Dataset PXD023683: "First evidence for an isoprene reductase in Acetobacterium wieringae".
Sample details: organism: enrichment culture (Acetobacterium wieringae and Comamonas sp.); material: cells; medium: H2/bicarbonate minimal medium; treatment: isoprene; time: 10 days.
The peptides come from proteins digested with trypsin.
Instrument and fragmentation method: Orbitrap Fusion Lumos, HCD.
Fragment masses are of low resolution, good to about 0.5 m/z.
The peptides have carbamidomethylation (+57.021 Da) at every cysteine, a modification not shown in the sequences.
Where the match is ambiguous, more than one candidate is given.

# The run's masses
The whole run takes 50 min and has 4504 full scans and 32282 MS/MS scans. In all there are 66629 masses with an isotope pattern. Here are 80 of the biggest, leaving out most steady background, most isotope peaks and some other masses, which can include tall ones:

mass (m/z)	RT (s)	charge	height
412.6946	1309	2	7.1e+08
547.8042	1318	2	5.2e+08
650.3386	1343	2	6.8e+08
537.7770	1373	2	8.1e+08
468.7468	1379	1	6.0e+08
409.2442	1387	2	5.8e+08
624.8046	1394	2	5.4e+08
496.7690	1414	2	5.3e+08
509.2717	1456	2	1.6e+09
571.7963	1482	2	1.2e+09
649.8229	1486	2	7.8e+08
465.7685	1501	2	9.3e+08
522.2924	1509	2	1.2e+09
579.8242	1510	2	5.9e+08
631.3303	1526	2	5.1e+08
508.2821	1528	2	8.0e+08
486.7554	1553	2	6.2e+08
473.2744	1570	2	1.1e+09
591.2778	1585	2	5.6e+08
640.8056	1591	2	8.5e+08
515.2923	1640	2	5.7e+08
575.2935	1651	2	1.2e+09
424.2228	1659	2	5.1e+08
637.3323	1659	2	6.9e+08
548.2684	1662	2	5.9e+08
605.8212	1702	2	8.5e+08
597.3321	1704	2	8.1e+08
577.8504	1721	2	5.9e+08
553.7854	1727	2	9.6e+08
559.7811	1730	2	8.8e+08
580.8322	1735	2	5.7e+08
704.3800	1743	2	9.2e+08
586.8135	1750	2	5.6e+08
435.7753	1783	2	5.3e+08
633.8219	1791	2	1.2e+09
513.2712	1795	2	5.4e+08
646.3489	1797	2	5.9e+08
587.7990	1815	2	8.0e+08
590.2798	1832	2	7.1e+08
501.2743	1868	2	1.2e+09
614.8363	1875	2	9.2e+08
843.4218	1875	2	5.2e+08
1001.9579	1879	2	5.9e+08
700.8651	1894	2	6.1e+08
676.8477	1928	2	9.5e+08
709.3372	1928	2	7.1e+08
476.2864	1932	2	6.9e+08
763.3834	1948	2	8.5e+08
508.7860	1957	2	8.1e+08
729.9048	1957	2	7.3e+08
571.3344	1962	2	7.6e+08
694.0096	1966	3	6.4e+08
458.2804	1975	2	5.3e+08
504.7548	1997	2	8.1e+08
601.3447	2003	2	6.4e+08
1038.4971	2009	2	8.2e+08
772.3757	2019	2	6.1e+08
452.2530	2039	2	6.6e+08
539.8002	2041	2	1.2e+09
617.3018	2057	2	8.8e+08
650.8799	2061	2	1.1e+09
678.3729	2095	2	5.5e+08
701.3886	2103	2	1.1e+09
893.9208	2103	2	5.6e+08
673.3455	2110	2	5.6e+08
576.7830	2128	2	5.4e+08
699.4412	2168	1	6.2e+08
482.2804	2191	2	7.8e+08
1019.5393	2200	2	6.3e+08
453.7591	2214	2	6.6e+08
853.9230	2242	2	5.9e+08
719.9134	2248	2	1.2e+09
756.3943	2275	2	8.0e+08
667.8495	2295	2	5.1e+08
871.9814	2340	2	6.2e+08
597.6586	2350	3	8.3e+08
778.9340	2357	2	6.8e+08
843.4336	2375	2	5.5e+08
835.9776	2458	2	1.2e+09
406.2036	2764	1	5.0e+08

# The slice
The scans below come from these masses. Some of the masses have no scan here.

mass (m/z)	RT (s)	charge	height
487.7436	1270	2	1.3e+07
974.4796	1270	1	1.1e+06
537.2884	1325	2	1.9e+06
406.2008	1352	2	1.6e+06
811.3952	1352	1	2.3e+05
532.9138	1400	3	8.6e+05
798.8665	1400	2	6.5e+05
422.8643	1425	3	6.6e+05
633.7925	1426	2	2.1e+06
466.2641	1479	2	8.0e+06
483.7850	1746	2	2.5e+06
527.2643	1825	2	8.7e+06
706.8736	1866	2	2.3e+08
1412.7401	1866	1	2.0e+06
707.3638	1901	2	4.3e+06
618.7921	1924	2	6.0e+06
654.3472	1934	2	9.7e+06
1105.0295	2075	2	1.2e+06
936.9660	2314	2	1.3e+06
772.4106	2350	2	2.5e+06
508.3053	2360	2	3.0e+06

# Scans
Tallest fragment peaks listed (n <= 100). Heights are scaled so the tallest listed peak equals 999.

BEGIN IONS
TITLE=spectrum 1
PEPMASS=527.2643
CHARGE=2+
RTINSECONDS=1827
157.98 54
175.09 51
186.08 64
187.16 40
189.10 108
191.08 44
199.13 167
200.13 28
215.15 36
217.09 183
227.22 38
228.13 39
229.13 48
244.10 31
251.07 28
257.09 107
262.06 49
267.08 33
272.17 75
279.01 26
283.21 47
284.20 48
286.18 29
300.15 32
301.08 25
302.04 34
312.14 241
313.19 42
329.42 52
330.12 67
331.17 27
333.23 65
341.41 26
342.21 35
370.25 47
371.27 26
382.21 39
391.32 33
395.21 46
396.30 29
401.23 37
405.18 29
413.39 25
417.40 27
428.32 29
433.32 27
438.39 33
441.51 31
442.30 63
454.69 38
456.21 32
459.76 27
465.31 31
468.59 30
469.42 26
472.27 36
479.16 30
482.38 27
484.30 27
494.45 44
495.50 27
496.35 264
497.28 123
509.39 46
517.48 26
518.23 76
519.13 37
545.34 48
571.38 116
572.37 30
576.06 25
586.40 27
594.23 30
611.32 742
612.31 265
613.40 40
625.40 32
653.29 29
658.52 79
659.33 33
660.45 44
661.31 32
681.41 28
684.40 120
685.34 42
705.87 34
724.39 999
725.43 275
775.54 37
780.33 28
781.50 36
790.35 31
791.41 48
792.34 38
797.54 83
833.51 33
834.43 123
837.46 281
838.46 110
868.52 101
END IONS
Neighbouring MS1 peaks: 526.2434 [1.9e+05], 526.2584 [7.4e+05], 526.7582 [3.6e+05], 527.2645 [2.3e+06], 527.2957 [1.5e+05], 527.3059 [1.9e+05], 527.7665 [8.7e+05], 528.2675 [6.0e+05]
Assignments: 175.09 (y1); 189.10 (a2); 199.13 (b2-H2O); 215.15 (y2-NH3); 217.09 (b2); 312.14 (b3-H2O); 330.12 (b3); 333.23 (y3); 496.35 (y4); 611.32 (y5); 612.31 (y5 M+1); 724.39 (y6); 725.43 (y6 M+1); 837.46 (y7); 838.46 (y7 M+1)
Best candidate: DTIIDYTGR
Match confidence: 0.99
Could also be: none

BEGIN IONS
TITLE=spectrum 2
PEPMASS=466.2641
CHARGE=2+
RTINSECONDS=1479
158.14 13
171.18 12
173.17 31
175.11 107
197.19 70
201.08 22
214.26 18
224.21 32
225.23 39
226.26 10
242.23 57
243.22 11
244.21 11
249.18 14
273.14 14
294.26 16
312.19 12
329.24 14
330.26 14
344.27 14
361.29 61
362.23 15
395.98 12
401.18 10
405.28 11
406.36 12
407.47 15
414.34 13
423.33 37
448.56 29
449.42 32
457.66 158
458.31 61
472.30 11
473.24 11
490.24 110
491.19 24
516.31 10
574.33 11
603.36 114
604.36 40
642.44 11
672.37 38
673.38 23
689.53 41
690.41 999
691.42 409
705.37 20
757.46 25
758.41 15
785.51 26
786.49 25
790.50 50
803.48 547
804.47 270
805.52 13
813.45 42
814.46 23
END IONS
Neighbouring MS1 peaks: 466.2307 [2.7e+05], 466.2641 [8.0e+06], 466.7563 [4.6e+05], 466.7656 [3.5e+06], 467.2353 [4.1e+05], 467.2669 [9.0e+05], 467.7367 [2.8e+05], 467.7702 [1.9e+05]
Assignments: 175.11 (y1); 224.21 (b2-H2O); 225.23 (b2-NH3); 242.23 (b2); 361.29 (y3); 362.23 (y3 M+1); 490.24 (y4); 491.19 (y4 M+1); 603.36 (y5); 604.36 (y5 M+1); 672.37 (y6-H2O); 690.41 (y6); 691.42 (y6 M+1); 757.46 (b7); 758.41 (b7 M+1); 785.51 (y7-H2O); 803.48 (y7); 804.47 (y7 M+1)
Best candidate: KLSIEADR
Match confidence: 0.99
Could also be: none

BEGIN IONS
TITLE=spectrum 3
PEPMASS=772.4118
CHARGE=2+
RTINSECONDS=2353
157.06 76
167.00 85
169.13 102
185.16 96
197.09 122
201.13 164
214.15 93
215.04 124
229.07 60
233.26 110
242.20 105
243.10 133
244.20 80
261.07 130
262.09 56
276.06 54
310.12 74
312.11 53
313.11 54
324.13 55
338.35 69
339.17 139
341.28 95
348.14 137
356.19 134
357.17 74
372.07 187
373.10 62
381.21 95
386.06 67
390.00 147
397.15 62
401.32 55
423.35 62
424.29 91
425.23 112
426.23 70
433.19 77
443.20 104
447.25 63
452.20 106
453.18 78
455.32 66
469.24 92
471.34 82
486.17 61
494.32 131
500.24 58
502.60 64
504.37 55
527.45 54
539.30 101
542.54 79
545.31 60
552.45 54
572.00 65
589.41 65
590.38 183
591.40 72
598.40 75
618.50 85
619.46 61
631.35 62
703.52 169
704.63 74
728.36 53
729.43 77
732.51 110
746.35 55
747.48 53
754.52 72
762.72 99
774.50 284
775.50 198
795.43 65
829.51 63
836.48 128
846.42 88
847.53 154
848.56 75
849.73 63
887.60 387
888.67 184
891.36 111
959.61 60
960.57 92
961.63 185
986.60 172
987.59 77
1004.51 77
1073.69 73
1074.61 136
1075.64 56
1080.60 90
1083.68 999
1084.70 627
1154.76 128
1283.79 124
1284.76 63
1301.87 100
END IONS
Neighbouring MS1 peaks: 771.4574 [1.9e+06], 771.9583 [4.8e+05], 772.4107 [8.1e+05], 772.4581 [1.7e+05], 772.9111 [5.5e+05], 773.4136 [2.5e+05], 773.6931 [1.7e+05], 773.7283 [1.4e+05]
Assignments: 233.26 (a2); 243.10 (b2-H2O); 261.07 (b2); 433.19 (a4); 443.20 (b4-H2O); 542.54 (y10^2); 590.38 (y5); 591.40 (y5 M+1); 703.52 (y6); 704.63 (y6 M+1); 774.50 (y7); 887.60 (y8); 888.67 (y8 M+1); 986.60 (y9); 987.59 (y9 M+1); 1083.68 (y10); 1084.70 (y10 M+1); 1154.76 (y11); 1283.79 (y12); 1284.76 (y12 M+1)
Best candidate: EMEAPVIALSQLSR
Match confidence: 0.99
Could also be: none

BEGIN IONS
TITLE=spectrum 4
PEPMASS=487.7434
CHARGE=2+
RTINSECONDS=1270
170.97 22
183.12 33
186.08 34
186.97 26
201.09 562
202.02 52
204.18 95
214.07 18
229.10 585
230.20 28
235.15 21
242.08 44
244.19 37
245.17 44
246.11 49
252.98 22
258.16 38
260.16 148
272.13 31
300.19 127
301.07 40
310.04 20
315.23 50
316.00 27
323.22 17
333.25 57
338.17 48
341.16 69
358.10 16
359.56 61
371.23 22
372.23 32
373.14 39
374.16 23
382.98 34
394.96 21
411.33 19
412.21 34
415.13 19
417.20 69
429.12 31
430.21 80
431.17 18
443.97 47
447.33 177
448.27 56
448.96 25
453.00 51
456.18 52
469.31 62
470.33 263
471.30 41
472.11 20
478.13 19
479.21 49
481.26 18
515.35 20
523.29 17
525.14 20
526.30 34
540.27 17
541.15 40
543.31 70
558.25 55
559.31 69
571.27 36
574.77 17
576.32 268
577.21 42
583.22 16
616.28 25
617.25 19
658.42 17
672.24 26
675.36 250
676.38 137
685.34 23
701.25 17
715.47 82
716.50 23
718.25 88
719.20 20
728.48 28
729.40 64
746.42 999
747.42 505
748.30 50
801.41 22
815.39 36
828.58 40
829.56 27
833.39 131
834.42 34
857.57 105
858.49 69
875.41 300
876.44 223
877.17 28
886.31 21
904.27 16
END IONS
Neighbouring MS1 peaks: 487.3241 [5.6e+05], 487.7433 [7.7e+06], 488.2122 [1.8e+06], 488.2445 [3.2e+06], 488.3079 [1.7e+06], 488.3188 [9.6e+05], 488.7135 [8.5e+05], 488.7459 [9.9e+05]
Assignments: 201.09 (a2); 204.18 (y2); 229.10 (b2); 272.13 (a3); 300.19 (b3); 315.23 (y3-H2O); 333.25 (y3); 430.21 (y4-NH3); 431.17 (y4-NH3 M+1); 447.33 (y4); 448.27 (y4 M+1); 558.25 (y5-H2O); 559.31 (y5-NH3); 576.32 (y5); 577.21 (y5 M+1); 675.36 (y6); 676.38 (y6 M+1); 728.48 (y7-H2O); 729.40 (y7-NH3); 746.42 (y7); 747.42 (y7 M+1); 875.41 (y8)
Best candidate: VEAVENEGK
Match confidence: 0.99
Could also be: none

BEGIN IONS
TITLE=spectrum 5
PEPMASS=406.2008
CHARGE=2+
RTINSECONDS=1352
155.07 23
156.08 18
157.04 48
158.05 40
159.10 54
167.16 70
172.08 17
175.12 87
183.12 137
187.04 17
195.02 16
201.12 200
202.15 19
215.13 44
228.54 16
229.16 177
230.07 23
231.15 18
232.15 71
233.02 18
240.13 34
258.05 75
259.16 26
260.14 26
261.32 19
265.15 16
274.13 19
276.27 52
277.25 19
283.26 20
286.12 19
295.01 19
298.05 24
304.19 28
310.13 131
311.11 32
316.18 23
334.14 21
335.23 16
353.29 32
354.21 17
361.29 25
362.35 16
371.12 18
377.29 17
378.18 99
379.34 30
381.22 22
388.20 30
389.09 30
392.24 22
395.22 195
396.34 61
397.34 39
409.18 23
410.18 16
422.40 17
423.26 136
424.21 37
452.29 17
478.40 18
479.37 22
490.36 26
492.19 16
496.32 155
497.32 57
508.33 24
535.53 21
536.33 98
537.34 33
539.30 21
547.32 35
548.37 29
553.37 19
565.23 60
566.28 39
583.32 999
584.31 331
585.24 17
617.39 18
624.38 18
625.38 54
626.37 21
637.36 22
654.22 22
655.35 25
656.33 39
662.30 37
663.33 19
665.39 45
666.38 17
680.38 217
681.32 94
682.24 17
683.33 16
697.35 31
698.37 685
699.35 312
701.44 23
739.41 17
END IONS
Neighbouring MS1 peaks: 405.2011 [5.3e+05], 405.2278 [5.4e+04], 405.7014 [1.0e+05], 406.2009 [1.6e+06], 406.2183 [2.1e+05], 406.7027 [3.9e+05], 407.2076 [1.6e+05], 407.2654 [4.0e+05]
Assignments: 175.12 (y1); 201.12 (a2); 215.13 (y2-NH3); 229.16 (b2); 232.15 (y2); 316.18 (b3); 378.18 (y3-NH3); 379.34 (y3-NH3 M+1); 395.22 (y3); 396.34 (y3 M+1); 496.32 (y4); 497.32 (y4 M+1); 583.32 (y5); 584.31 (y5 M+1); 637.36 (b6); 680.38 (y6-H2O); 698.37 (y6); 699.35 (y6 M+1)
Best candidate: LDSTYGR
Match confidence: 0.95
Could also be: none

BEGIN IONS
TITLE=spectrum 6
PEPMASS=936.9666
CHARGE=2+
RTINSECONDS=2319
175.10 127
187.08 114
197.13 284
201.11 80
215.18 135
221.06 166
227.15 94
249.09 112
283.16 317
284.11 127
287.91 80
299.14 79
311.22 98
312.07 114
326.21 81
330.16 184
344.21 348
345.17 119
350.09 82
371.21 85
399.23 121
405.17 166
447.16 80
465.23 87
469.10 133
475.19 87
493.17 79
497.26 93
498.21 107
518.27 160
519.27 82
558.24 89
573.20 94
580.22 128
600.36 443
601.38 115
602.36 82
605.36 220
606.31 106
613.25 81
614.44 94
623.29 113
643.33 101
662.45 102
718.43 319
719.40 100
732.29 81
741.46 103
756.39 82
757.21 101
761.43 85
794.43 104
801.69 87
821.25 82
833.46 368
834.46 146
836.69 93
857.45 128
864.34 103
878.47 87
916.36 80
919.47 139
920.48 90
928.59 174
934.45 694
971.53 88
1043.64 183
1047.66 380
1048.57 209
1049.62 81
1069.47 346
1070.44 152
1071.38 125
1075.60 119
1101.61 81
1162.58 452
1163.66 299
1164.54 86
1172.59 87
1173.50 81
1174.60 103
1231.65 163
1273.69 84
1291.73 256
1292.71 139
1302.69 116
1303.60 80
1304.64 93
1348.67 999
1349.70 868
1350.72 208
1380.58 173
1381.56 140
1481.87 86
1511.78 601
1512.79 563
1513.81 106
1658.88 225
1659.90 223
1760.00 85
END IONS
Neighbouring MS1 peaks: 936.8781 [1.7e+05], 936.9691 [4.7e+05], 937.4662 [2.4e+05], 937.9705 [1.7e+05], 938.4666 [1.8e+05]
Assignments: 175.10 (y1); 187.08 (a2); 197.13 (b2-H2O); 215.18 (b2); 344.21 (b3-H2O); 405.17 (y3); 497.26 (a4); 518.27 (y4); 605.36 (y5); 606.31 (y5 M+1); 718.43 (y6); 719.40 (y6 M+1); 756.39 (y13^2); 833.46 (y7); 834.46 (y7 M+1); 934.45 (y8); 1047.66 (y9); 1048.57 (y9 M+1); 1162.58 (y10); 1163.66 (y10 M+1); 1273.69 (y11-H2O); 1291.73 (y11); 1292.71 (y11 M+1); 1348.67 (y12); 1349.70 (y12 M+1); 1511.78 (y13); 1512.79 (y13 M+1); 1658.88 (y14); 1659.90 (y14 M+1); 1760.00 (y15)
Best candidate: ITFYGEDITDLSITER
Match confidence: 0.99
Could also be: none

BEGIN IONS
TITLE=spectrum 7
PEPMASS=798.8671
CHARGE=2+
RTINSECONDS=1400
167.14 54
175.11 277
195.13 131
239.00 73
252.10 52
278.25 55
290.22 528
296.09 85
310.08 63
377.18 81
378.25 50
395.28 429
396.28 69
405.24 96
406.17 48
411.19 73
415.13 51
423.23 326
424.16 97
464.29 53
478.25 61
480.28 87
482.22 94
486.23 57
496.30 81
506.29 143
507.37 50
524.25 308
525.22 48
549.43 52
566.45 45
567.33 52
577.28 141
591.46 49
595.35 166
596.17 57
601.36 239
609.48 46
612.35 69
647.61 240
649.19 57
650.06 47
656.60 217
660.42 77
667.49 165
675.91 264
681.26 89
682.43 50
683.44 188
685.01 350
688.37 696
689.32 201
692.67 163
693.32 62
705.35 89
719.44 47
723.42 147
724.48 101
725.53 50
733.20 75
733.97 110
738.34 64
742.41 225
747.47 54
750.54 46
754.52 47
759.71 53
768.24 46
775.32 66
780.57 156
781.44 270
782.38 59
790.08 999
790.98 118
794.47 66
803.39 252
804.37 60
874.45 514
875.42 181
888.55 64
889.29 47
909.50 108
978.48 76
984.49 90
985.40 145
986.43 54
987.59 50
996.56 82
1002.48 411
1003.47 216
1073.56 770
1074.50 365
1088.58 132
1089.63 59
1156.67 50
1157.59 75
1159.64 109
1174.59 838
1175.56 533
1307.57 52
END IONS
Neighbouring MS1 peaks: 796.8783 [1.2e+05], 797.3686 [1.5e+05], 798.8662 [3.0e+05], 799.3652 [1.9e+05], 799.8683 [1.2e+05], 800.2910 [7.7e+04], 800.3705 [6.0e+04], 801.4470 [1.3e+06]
Assignments: 175.11 (y1); 290.22 (y2); 395.28 (a4); 405.24 (y3 or b4-H2O); 423.23 (b4); 424.16 (b4 M+1); 486.23 (y4-H2O); 496.30 (a5); 506.29 (b5-H2O); 507.37 (b5-H2O M+1); 524.25 (b5); 525.22 (b5 M+1); 567.33 (a6); 577.28 (b6-H2O); 595.35 (b6); 596.17 (b6 M+1); 601.36 (y5); 656.60 (y12^2); 685.01 (y13^2); 688.37 (y6); 689.32 (y6 M+1); 705.35 (b7-H2O); 723.42 (b7); 742.41 (y14^2); 790.08 (precursor-H2O^2); 794.47 (b8); 803.39 (y7); 804.37 (y7 M+1); 874.45 (y8); 875.42 (y8 M+1); 909.50 (b9); 978.48 (b10-H2O); 984.49 (y9-H2O); 996.56 (b10); 1002.48 (y9); 1003.47 (y9 M+1); 1073.56 (y10); 1074.50 (y10 M+1); 1157.59 (y11-NH3); 1174.59 (y11); 1175.56 (y11 M+1); 1307.57 (b13)
Best candidate: IDGHTAQADSPVDDR
Match confidence: 0.99
Could also be: none

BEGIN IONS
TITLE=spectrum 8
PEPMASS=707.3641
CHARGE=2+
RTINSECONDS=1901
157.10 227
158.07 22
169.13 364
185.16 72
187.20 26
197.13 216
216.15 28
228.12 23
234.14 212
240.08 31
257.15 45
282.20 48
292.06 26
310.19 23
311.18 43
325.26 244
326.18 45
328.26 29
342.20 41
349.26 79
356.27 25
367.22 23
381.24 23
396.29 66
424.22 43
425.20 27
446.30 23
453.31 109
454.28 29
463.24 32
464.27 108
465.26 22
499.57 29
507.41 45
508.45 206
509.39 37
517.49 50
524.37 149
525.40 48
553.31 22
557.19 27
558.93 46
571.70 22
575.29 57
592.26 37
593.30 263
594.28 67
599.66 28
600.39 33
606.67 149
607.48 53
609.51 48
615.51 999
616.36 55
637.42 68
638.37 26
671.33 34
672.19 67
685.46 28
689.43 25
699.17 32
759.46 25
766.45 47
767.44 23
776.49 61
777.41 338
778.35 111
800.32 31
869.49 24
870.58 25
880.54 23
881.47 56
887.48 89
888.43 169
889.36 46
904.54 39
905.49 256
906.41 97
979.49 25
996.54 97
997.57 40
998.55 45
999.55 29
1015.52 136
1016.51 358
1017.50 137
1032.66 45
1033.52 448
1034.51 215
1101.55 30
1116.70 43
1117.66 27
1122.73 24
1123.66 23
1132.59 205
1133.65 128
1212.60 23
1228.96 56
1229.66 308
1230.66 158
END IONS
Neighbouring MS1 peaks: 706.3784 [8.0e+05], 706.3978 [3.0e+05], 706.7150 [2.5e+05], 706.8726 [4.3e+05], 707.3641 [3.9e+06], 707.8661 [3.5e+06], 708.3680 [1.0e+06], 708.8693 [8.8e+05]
Assignments: 157.10 (a2); 185.16 (b2); 216.15 (y2-H2O); 234.14 (y2); 282.20 (b3); 349.26 (y3); 381.24 (b4); 446.30 (y4-H2O); 453.31 (y8^2); 464.27 (y4); 465.26 (y4 M+1); 508.45 (y9-H2O^2); 509.39 (b5); 575.29 (y5-H2O); 593.30 (y5); 594.28 (y5 M+1); 615.51 (y11^2); 637.42 (b6); 638.37 (b6 M+1); 689.43 (y6-NH3); 759.46 (y7-H2O); 777.41 (y7); 778.35 (y7 M+1); 887.48 (y8-H2O); 888.43 (y8-NH3); 889.36 (y8-NH3 M+1); 905.49 (y8); 906.41 (y8 M+1); 1015.52 (y9-H2O); 1016.51 (y9-NH3); 1017.50 (y9-NH3 M+1); 1033.52 (y9); 1034.51 (y9 M+1); 1132.59 (y10); 1133.65 (y10 M+1); 1212.60 (y11-NH3); 1229.66 (y11); 1230.66 (y11 M+1)
Best candidate: ALPVQQAIEN(deam)DSK
Match confidence: 0.98
Could also be: none

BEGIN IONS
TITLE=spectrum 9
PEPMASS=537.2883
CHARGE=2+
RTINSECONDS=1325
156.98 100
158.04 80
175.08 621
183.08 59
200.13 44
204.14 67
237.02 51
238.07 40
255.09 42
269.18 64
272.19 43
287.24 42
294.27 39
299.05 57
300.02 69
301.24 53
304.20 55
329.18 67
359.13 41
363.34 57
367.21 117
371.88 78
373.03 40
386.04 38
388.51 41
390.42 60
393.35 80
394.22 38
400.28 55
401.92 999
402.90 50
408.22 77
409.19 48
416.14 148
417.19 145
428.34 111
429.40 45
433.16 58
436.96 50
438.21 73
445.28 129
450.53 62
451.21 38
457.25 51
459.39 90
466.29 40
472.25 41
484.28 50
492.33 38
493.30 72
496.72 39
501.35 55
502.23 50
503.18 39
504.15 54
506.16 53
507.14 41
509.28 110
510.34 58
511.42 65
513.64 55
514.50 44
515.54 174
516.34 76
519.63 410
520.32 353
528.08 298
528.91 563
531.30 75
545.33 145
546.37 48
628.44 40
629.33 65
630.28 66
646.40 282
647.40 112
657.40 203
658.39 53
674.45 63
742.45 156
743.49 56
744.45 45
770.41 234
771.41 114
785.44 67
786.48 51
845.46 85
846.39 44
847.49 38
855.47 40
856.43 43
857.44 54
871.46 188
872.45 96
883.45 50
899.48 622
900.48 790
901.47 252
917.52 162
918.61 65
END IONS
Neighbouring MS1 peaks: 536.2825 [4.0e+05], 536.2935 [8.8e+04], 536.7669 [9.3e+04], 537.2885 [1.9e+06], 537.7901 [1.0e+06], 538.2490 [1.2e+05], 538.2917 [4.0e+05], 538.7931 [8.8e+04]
Assignments: 156.98 (b2); 175.08 (y1); 272.19 (b3); 304.20 (y2); 401.92 (y6^2); 428.34 (b4); 459.39 (y7^2); 509.28 (y8^2); 545.33 (y4); 546.37 (y4 M+1); 646.40 (y5); 647.40 (y5 M+1); 657.40 (b6); 658.39 (b6 M+1); 742.45 (a7); 770.41 (b7); 771.41 (b7 M+1); 785.44 (y6-NH3); 871.46 (a8); 899.48 (b8); 900.48 (y7-NH3); 901.47 (y7-NH3 M+1); 917.52 (y7); 918.61 (y7 M+1)
Best candidate: GVDRTQIER
Match confidence: 0.99
Could also be: none

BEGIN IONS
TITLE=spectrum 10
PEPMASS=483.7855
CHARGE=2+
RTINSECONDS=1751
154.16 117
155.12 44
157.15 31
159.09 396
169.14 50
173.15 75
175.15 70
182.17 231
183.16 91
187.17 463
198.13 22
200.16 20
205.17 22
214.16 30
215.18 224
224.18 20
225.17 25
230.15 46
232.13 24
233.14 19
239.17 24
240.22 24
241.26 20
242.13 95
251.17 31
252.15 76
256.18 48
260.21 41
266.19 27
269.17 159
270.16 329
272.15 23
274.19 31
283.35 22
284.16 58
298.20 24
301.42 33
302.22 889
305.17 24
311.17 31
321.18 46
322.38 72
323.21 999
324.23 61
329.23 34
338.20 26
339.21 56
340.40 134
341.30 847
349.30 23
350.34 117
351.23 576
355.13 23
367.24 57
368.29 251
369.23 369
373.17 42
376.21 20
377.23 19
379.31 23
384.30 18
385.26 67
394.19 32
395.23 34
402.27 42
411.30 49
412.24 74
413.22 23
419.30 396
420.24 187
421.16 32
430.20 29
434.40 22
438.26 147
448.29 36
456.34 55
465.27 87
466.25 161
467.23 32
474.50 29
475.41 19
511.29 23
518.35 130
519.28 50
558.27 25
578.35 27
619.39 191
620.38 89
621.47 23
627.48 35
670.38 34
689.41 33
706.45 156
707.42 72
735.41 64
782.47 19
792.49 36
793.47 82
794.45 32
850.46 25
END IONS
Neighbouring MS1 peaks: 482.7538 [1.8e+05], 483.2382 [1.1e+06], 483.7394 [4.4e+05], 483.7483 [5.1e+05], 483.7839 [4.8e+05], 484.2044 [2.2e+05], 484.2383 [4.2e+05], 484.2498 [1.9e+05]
Assignments: none
Best candidate: no peptide assigned

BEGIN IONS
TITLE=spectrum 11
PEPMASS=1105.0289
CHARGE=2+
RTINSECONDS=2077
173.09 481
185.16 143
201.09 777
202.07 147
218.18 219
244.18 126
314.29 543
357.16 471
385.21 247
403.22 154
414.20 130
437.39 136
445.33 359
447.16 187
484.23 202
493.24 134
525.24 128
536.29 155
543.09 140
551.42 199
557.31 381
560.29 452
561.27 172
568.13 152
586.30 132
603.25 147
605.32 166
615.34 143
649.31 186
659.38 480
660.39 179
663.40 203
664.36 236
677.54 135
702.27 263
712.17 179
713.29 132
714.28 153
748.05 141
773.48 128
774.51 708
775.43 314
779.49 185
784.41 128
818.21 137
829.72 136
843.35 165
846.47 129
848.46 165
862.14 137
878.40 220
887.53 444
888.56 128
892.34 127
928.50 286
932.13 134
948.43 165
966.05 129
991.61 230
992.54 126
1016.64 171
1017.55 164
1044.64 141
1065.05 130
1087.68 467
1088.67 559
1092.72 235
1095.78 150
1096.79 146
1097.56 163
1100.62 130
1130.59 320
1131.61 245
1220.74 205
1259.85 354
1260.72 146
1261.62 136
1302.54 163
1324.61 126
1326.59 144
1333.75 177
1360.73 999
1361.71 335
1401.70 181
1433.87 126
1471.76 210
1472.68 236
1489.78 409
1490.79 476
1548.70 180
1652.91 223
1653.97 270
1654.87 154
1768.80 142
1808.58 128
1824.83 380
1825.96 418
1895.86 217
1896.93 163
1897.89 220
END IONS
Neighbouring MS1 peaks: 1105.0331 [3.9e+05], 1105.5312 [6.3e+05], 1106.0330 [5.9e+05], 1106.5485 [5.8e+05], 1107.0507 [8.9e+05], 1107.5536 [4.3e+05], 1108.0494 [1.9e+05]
Assignments: 173.09 (a2); 201.09 (b2); 218.18 (y2); 314.29 (b3); 385.21 (b4); 445.33 (y4); 557.31 (b6); 560.29 (y5); 561.27 (y5 M+1); 659.38 (y6); 660.39 (y6 M+1); 774.51 (y7); 775.43 (y7 M+1); 887.53 (y8); 888.56 (y8 M+1); 948.43 (y17^2); 1016.64 (y9); 1130.59 (y10); 1131.61 (y10 M+1); 1259.85 (y11); 1260.72 (y11 M+1); 1360.73 (y12); 1361.71 (y12 M+1); 1471.76 (y13-H2O); 1472.68 (y13-NH3); 1489.78 (y13); 1490.79 (y13 M+1); 1652.91 (y14); 1653.97 (y14 M+1); 1824.83 (y16); 1825.96 (y16 M+1); 1895.86 (y17); 1896.93 (y17 M+1)
Best candidate: TVLAGDYETENEIDVDNLAK
Match confidence: 0.99
Could also be: none

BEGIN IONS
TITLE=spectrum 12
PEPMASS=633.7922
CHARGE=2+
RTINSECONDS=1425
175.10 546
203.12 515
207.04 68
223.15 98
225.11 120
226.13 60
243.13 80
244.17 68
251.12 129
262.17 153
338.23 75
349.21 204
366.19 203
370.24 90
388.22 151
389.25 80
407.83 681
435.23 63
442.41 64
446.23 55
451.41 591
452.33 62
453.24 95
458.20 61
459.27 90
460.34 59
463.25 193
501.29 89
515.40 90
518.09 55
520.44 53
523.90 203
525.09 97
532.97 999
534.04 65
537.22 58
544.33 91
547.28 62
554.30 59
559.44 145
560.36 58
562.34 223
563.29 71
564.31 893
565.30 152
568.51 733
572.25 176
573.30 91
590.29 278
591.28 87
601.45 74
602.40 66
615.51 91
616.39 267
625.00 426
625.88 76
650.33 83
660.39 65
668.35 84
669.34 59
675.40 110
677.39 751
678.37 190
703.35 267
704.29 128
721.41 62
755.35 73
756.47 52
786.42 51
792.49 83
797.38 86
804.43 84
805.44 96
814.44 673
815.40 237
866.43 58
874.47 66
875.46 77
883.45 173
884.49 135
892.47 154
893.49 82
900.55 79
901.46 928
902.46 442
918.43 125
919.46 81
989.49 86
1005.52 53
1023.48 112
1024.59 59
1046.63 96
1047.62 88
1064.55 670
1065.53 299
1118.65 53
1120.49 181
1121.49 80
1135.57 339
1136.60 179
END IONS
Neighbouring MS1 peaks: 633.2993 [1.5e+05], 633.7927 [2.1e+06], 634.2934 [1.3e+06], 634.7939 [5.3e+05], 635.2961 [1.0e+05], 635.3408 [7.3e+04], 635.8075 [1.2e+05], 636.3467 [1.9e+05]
Assignments: 175.10 (a2); 203.12 (b2); 262.17 (y2); 338.23 (a3); 349.21 (y3); 366.19 (b3); 407.83 (y7^2); 435.23 (b4-H2O); 446.23 (y4-NH3); 451.41 (y8^2); 453.24 (b4); 463.25 (y4); 532.97 (y9^2); 547.28 (y5-NH3); 564.31 (y5); 565.30 (y5 M+1); 568.51 (y10^2); 572.25 (b5-H2O); 590.29 (b5); 591.28 (b5 M+1); 625.00 (precursor-H2O^2); 660.39 (y6-NH3); 675.40 (a6); 677.39 (y6); 678.37 (y6 M+1); 703.35 (b6); 704.29 (b6 M+1); 786.42 (b7-H2O); 797.38 (y7-NH3); 804.43 (b7); 814.44 (y7); 815.40 (y7 M+1); 883.45 (y8-H2O); 900.55 (b8-H2O); 901.46 (y8); 902.46 (y8 M+1); 918.43 (b8); 919.46 (b8 M+1); 1005.52 (b9); 1064.55 (y9); 1065.53 (y9 M+1); 1120.49 (b10); 1121.49 (b10 M+1); 1135.57 (y10); 1136.60 (y10 M+1)
Best candidate: MAYSHITNSDK
Match confidence: 0.99
Could also be: none

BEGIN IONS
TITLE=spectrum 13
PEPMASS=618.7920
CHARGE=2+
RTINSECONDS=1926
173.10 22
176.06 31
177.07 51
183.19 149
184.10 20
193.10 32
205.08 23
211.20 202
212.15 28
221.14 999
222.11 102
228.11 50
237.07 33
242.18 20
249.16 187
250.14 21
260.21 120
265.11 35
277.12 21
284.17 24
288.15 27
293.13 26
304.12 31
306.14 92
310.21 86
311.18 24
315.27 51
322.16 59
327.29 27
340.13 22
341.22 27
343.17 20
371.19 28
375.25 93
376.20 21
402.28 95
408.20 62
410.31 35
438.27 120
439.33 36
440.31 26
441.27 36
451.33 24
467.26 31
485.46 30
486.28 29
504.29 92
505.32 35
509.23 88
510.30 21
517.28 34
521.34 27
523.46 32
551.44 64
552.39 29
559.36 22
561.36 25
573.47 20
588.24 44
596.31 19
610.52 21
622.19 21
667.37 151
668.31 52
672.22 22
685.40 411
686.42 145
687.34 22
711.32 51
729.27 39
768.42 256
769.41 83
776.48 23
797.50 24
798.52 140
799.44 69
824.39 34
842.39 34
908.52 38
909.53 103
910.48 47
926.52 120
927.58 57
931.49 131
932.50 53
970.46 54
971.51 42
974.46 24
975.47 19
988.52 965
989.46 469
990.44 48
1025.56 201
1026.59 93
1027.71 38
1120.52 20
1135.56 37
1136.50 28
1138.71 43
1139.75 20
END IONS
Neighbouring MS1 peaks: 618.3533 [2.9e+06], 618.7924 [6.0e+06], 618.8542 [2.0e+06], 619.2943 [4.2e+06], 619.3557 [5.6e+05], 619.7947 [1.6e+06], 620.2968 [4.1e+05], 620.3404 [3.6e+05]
Assignments: 221.14 (a2); 242.18 (y2-H2O); 249.16 (b2); 260.21 (y2); 288.15 (b3-H2O); 306.14 (b3); 375.25 (y3); 376.20 (y3 M+1); 441.27 (a4); 451.33 (b4-H2O); 504.29 (y4); 505.32 (y4 M+1); 667.37 (y5); 668.31 (y5 M+1); 768.42 (y6); 769.41 (y6 M+1); 931.49 (y7); 932.50 (y7 M+1); 970.46 (y8-H2O); 988.52 (y8); 989.46 (y8 M+1); 1135.56 (y9); 1136.50 (y9 M+1)
Best candidate: TFGYTYEDLK
Match confidence: 0.99
Could also be: none

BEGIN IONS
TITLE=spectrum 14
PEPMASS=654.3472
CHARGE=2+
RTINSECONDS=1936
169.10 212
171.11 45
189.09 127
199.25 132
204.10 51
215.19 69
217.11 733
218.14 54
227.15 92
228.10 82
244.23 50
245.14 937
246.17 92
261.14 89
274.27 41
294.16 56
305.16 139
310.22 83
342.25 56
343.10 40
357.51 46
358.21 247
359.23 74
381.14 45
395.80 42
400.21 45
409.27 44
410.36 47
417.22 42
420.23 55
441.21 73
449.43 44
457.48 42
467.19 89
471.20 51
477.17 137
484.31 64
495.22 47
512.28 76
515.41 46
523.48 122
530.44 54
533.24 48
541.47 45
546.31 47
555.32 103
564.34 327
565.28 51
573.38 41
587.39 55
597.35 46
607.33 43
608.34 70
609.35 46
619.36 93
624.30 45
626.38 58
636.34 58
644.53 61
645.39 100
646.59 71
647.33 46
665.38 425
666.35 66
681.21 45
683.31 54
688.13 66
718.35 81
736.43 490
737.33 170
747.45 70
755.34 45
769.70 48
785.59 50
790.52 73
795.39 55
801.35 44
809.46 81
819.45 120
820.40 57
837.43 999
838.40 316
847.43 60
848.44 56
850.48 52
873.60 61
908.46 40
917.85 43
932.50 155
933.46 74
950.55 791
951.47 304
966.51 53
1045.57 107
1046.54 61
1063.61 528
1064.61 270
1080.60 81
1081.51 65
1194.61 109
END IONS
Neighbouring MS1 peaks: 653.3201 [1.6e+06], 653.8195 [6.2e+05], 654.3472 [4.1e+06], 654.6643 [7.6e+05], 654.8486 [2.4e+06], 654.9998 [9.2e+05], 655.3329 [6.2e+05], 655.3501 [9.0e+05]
Assignments: 204.10 (y2); 217.11 (a2); 227.15 (b2-H2O); 245.14 (b2); 305.16 (y3); 358.21 (b3); 359.23 (b3 M+1); 420.23 (y4); 477.17 (y5); 523.48 (y11-H2O^2); 546.31 (y6-H2O); 555.32 (b5-NH3); 564.34 (y6); 565.28 (y6 M+1); 645.39 (precursor-H2O^2); 647.33 (y7-H2O); 665.38 (y7); 666.35 (y7 M+1); 718.35 (y8-H2O); 736.43 (y8); 737.33 (y8 M+1); 819.45 (y9-H2O); 837.43 (y9); 838.40 (y9 M+1); 932.50 (y10-H2O); 950.55 (y10); 951.47 (y10 M+1); 1045.57 (y11-H2O); 1063.61 (y11); 1064.61 (y11 M+1); 1194.61 (y12)
Best candidate: IMILTATSGDTGK
Match confidence: 0.99
Could also be: none

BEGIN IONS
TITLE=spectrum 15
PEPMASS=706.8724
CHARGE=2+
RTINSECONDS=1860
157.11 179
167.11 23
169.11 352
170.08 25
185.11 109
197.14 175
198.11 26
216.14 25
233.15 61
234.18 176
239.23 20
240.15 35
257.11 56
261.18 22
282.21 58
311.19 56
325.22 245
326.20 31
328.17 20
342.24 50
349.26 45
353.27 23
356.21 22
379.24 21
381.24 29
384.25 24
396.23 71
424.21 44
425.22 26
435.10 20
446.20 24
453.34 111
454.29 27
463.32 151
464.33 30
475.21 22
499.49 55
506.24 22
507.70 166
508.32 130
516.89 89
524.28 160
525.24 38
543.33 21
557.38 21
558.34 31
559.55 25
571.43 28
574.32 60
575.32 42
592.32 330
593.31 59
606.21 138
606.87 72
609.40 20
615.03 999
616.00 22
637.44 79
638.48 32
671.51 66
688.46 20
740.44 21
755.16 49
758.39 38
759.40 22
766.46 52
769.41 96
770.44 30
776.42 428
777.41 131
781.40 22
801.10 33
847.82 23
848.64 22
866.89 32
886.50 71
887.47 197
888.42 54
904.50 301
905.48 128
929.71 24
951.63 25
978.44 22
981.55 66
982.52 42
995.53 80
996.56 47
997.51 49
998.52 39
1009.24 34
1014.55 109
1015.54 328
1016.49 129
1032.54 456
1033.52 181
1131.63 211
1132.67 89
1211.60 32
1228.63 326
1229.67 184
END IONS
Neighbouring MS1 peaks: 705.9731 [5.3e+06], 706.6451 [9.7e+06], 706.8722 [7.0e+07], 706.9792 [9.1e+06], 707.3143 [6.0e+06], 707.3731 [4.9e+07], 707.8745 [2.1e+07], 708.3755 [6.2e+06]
Against scan 8, this peptide measures about 0.98 Da lighter. The peaks in common include that scan's b2, b3, b4, b6, y2, y3 and y11^2.
Assignments: 157.11 (a2); 167.11 (b2-H2O); 185.11 (b2); 216.14 (y2-H2O); 234.18 (y2); 282.21 (b3); 349.26 (y3); 381.24 (b4); 446.20 (y4-NH3); 463.32 (y4); 464.33 (y4 M+1); 516.89 (y9^2); 574.32 (y5-H2O); 592.32 (y5); 593.31 (y5 M+1); 609.40 (a6); 615.03 (y11^2); 637.44 (b6); 638.48 (b6 M+1); 688.46 (y6-NH3); 758.39 (y7-H2O); 776.42 (y7); 777.41 (y7 M+1); 886.50 (y8-H2O); 887.47 (y8-NH3); 888.42 (y8-NH3 M+1); 904.50 (y8); 905.48 (y8 M+1); 1014.55 (y9-H2O); 1015.54 (y9-NH3); 1016.49 (y9-NH3 M+1); 1032.54 (y9); 1033.52 (y9 M+1); 1131.63 (y10); 1132.67 (y10 M+1); 1211.60 (y11-NH3); 1228.63 (y11); 1229.67 (y11 M+1)
Best candidate: ALPVQQAIENDSK
Match confidence: 0.99
Could also be: none

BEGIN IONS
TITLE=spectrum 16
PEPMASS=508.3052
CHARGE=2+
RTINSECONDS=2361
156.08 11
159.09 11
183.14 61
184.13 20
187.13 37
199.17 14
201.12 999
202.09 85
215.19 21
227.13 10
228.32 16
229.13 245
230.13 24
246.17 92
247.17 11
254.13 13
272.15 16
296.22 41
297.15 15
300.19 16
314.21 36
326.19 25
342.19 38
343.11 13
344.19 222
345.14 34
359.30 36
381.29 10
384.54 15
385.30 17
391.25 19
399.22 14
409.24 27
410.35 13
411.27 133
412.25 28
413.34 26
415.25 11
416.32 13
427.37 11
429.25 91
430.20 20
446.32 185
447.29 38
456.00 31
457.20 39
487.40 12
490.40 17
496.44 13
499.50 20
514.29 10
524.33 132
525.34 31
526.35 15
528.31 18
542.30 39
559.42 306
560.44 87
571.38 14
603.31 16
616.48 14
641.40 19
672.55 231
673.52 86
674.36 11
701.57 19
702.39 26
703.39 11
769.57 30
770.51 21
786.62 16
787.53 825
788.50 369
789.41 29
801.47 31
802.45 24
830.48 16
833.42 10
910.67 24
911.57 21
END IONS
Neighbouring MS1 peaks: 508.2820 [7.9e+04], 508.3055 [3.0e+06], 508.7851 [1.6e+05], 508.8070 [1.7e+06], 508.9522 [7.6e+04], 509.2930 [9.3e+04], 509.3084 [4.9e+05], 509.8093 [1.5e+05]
Assignments: 201.12 (a2); 229.13 (b2); 246.17 (y2); 326.19 (b3-H2O); 342.19 (y3-NH3); 344.19 (b3); 359.30 (y3); 429.25 (a4 or y4-NH3); 446.32 (y4); 447.29 (y4 M+1); 457.20 (b4); 499.50 (precursor-H2O^2); 559.42 (y5); 560.44 (y5 M+1); 672.55 (y6); 673.52 (y6 M+1); 769.57 (y7-H2O); 787.53 (y7); 788.50 (y7 M+1)
Best candidate: DLDIISIVK
Match confidence: 0.99
Could also be: none

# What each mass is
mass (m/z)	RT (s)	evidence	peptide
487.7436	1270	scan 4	VEAVENEGK
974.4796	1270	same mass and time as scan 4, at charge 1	VEAVENEGK
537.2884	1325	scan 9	GVDRTQIER
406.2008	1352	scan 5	LDSTYGR
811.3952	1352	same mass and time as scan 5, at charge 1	LDSTYGR
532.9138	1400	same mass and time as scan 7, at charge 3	IDGHTAQADSPVDDR
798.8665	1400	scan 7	IDGHTAQADSPVDDR
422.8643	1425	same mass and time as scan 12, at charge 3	MAYSHITNSDK
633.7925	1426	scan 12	MAYSHITNSDK
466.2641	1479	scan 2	KLSIEADR
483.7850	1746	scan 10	unlabelled
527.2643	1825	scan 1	DTIIDYTGR
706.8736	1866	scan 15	ALPVQQAIENDSK
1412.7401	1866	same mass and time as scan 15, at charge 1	ALPVQQAIENDSK
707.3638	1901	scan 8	ALPVQQAIEN(deam)DSK
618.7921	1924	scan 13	TFGYTYEDLK
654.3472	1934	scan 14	IMILTATSGDTGK
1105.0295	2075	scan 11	TVLAGDYETENEIDVDNLAK
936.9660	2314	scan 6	ITFYGEDITDLSITER
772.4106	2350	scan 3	EMEAPVIALSQLSR
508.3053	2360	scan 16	DLDIISIVK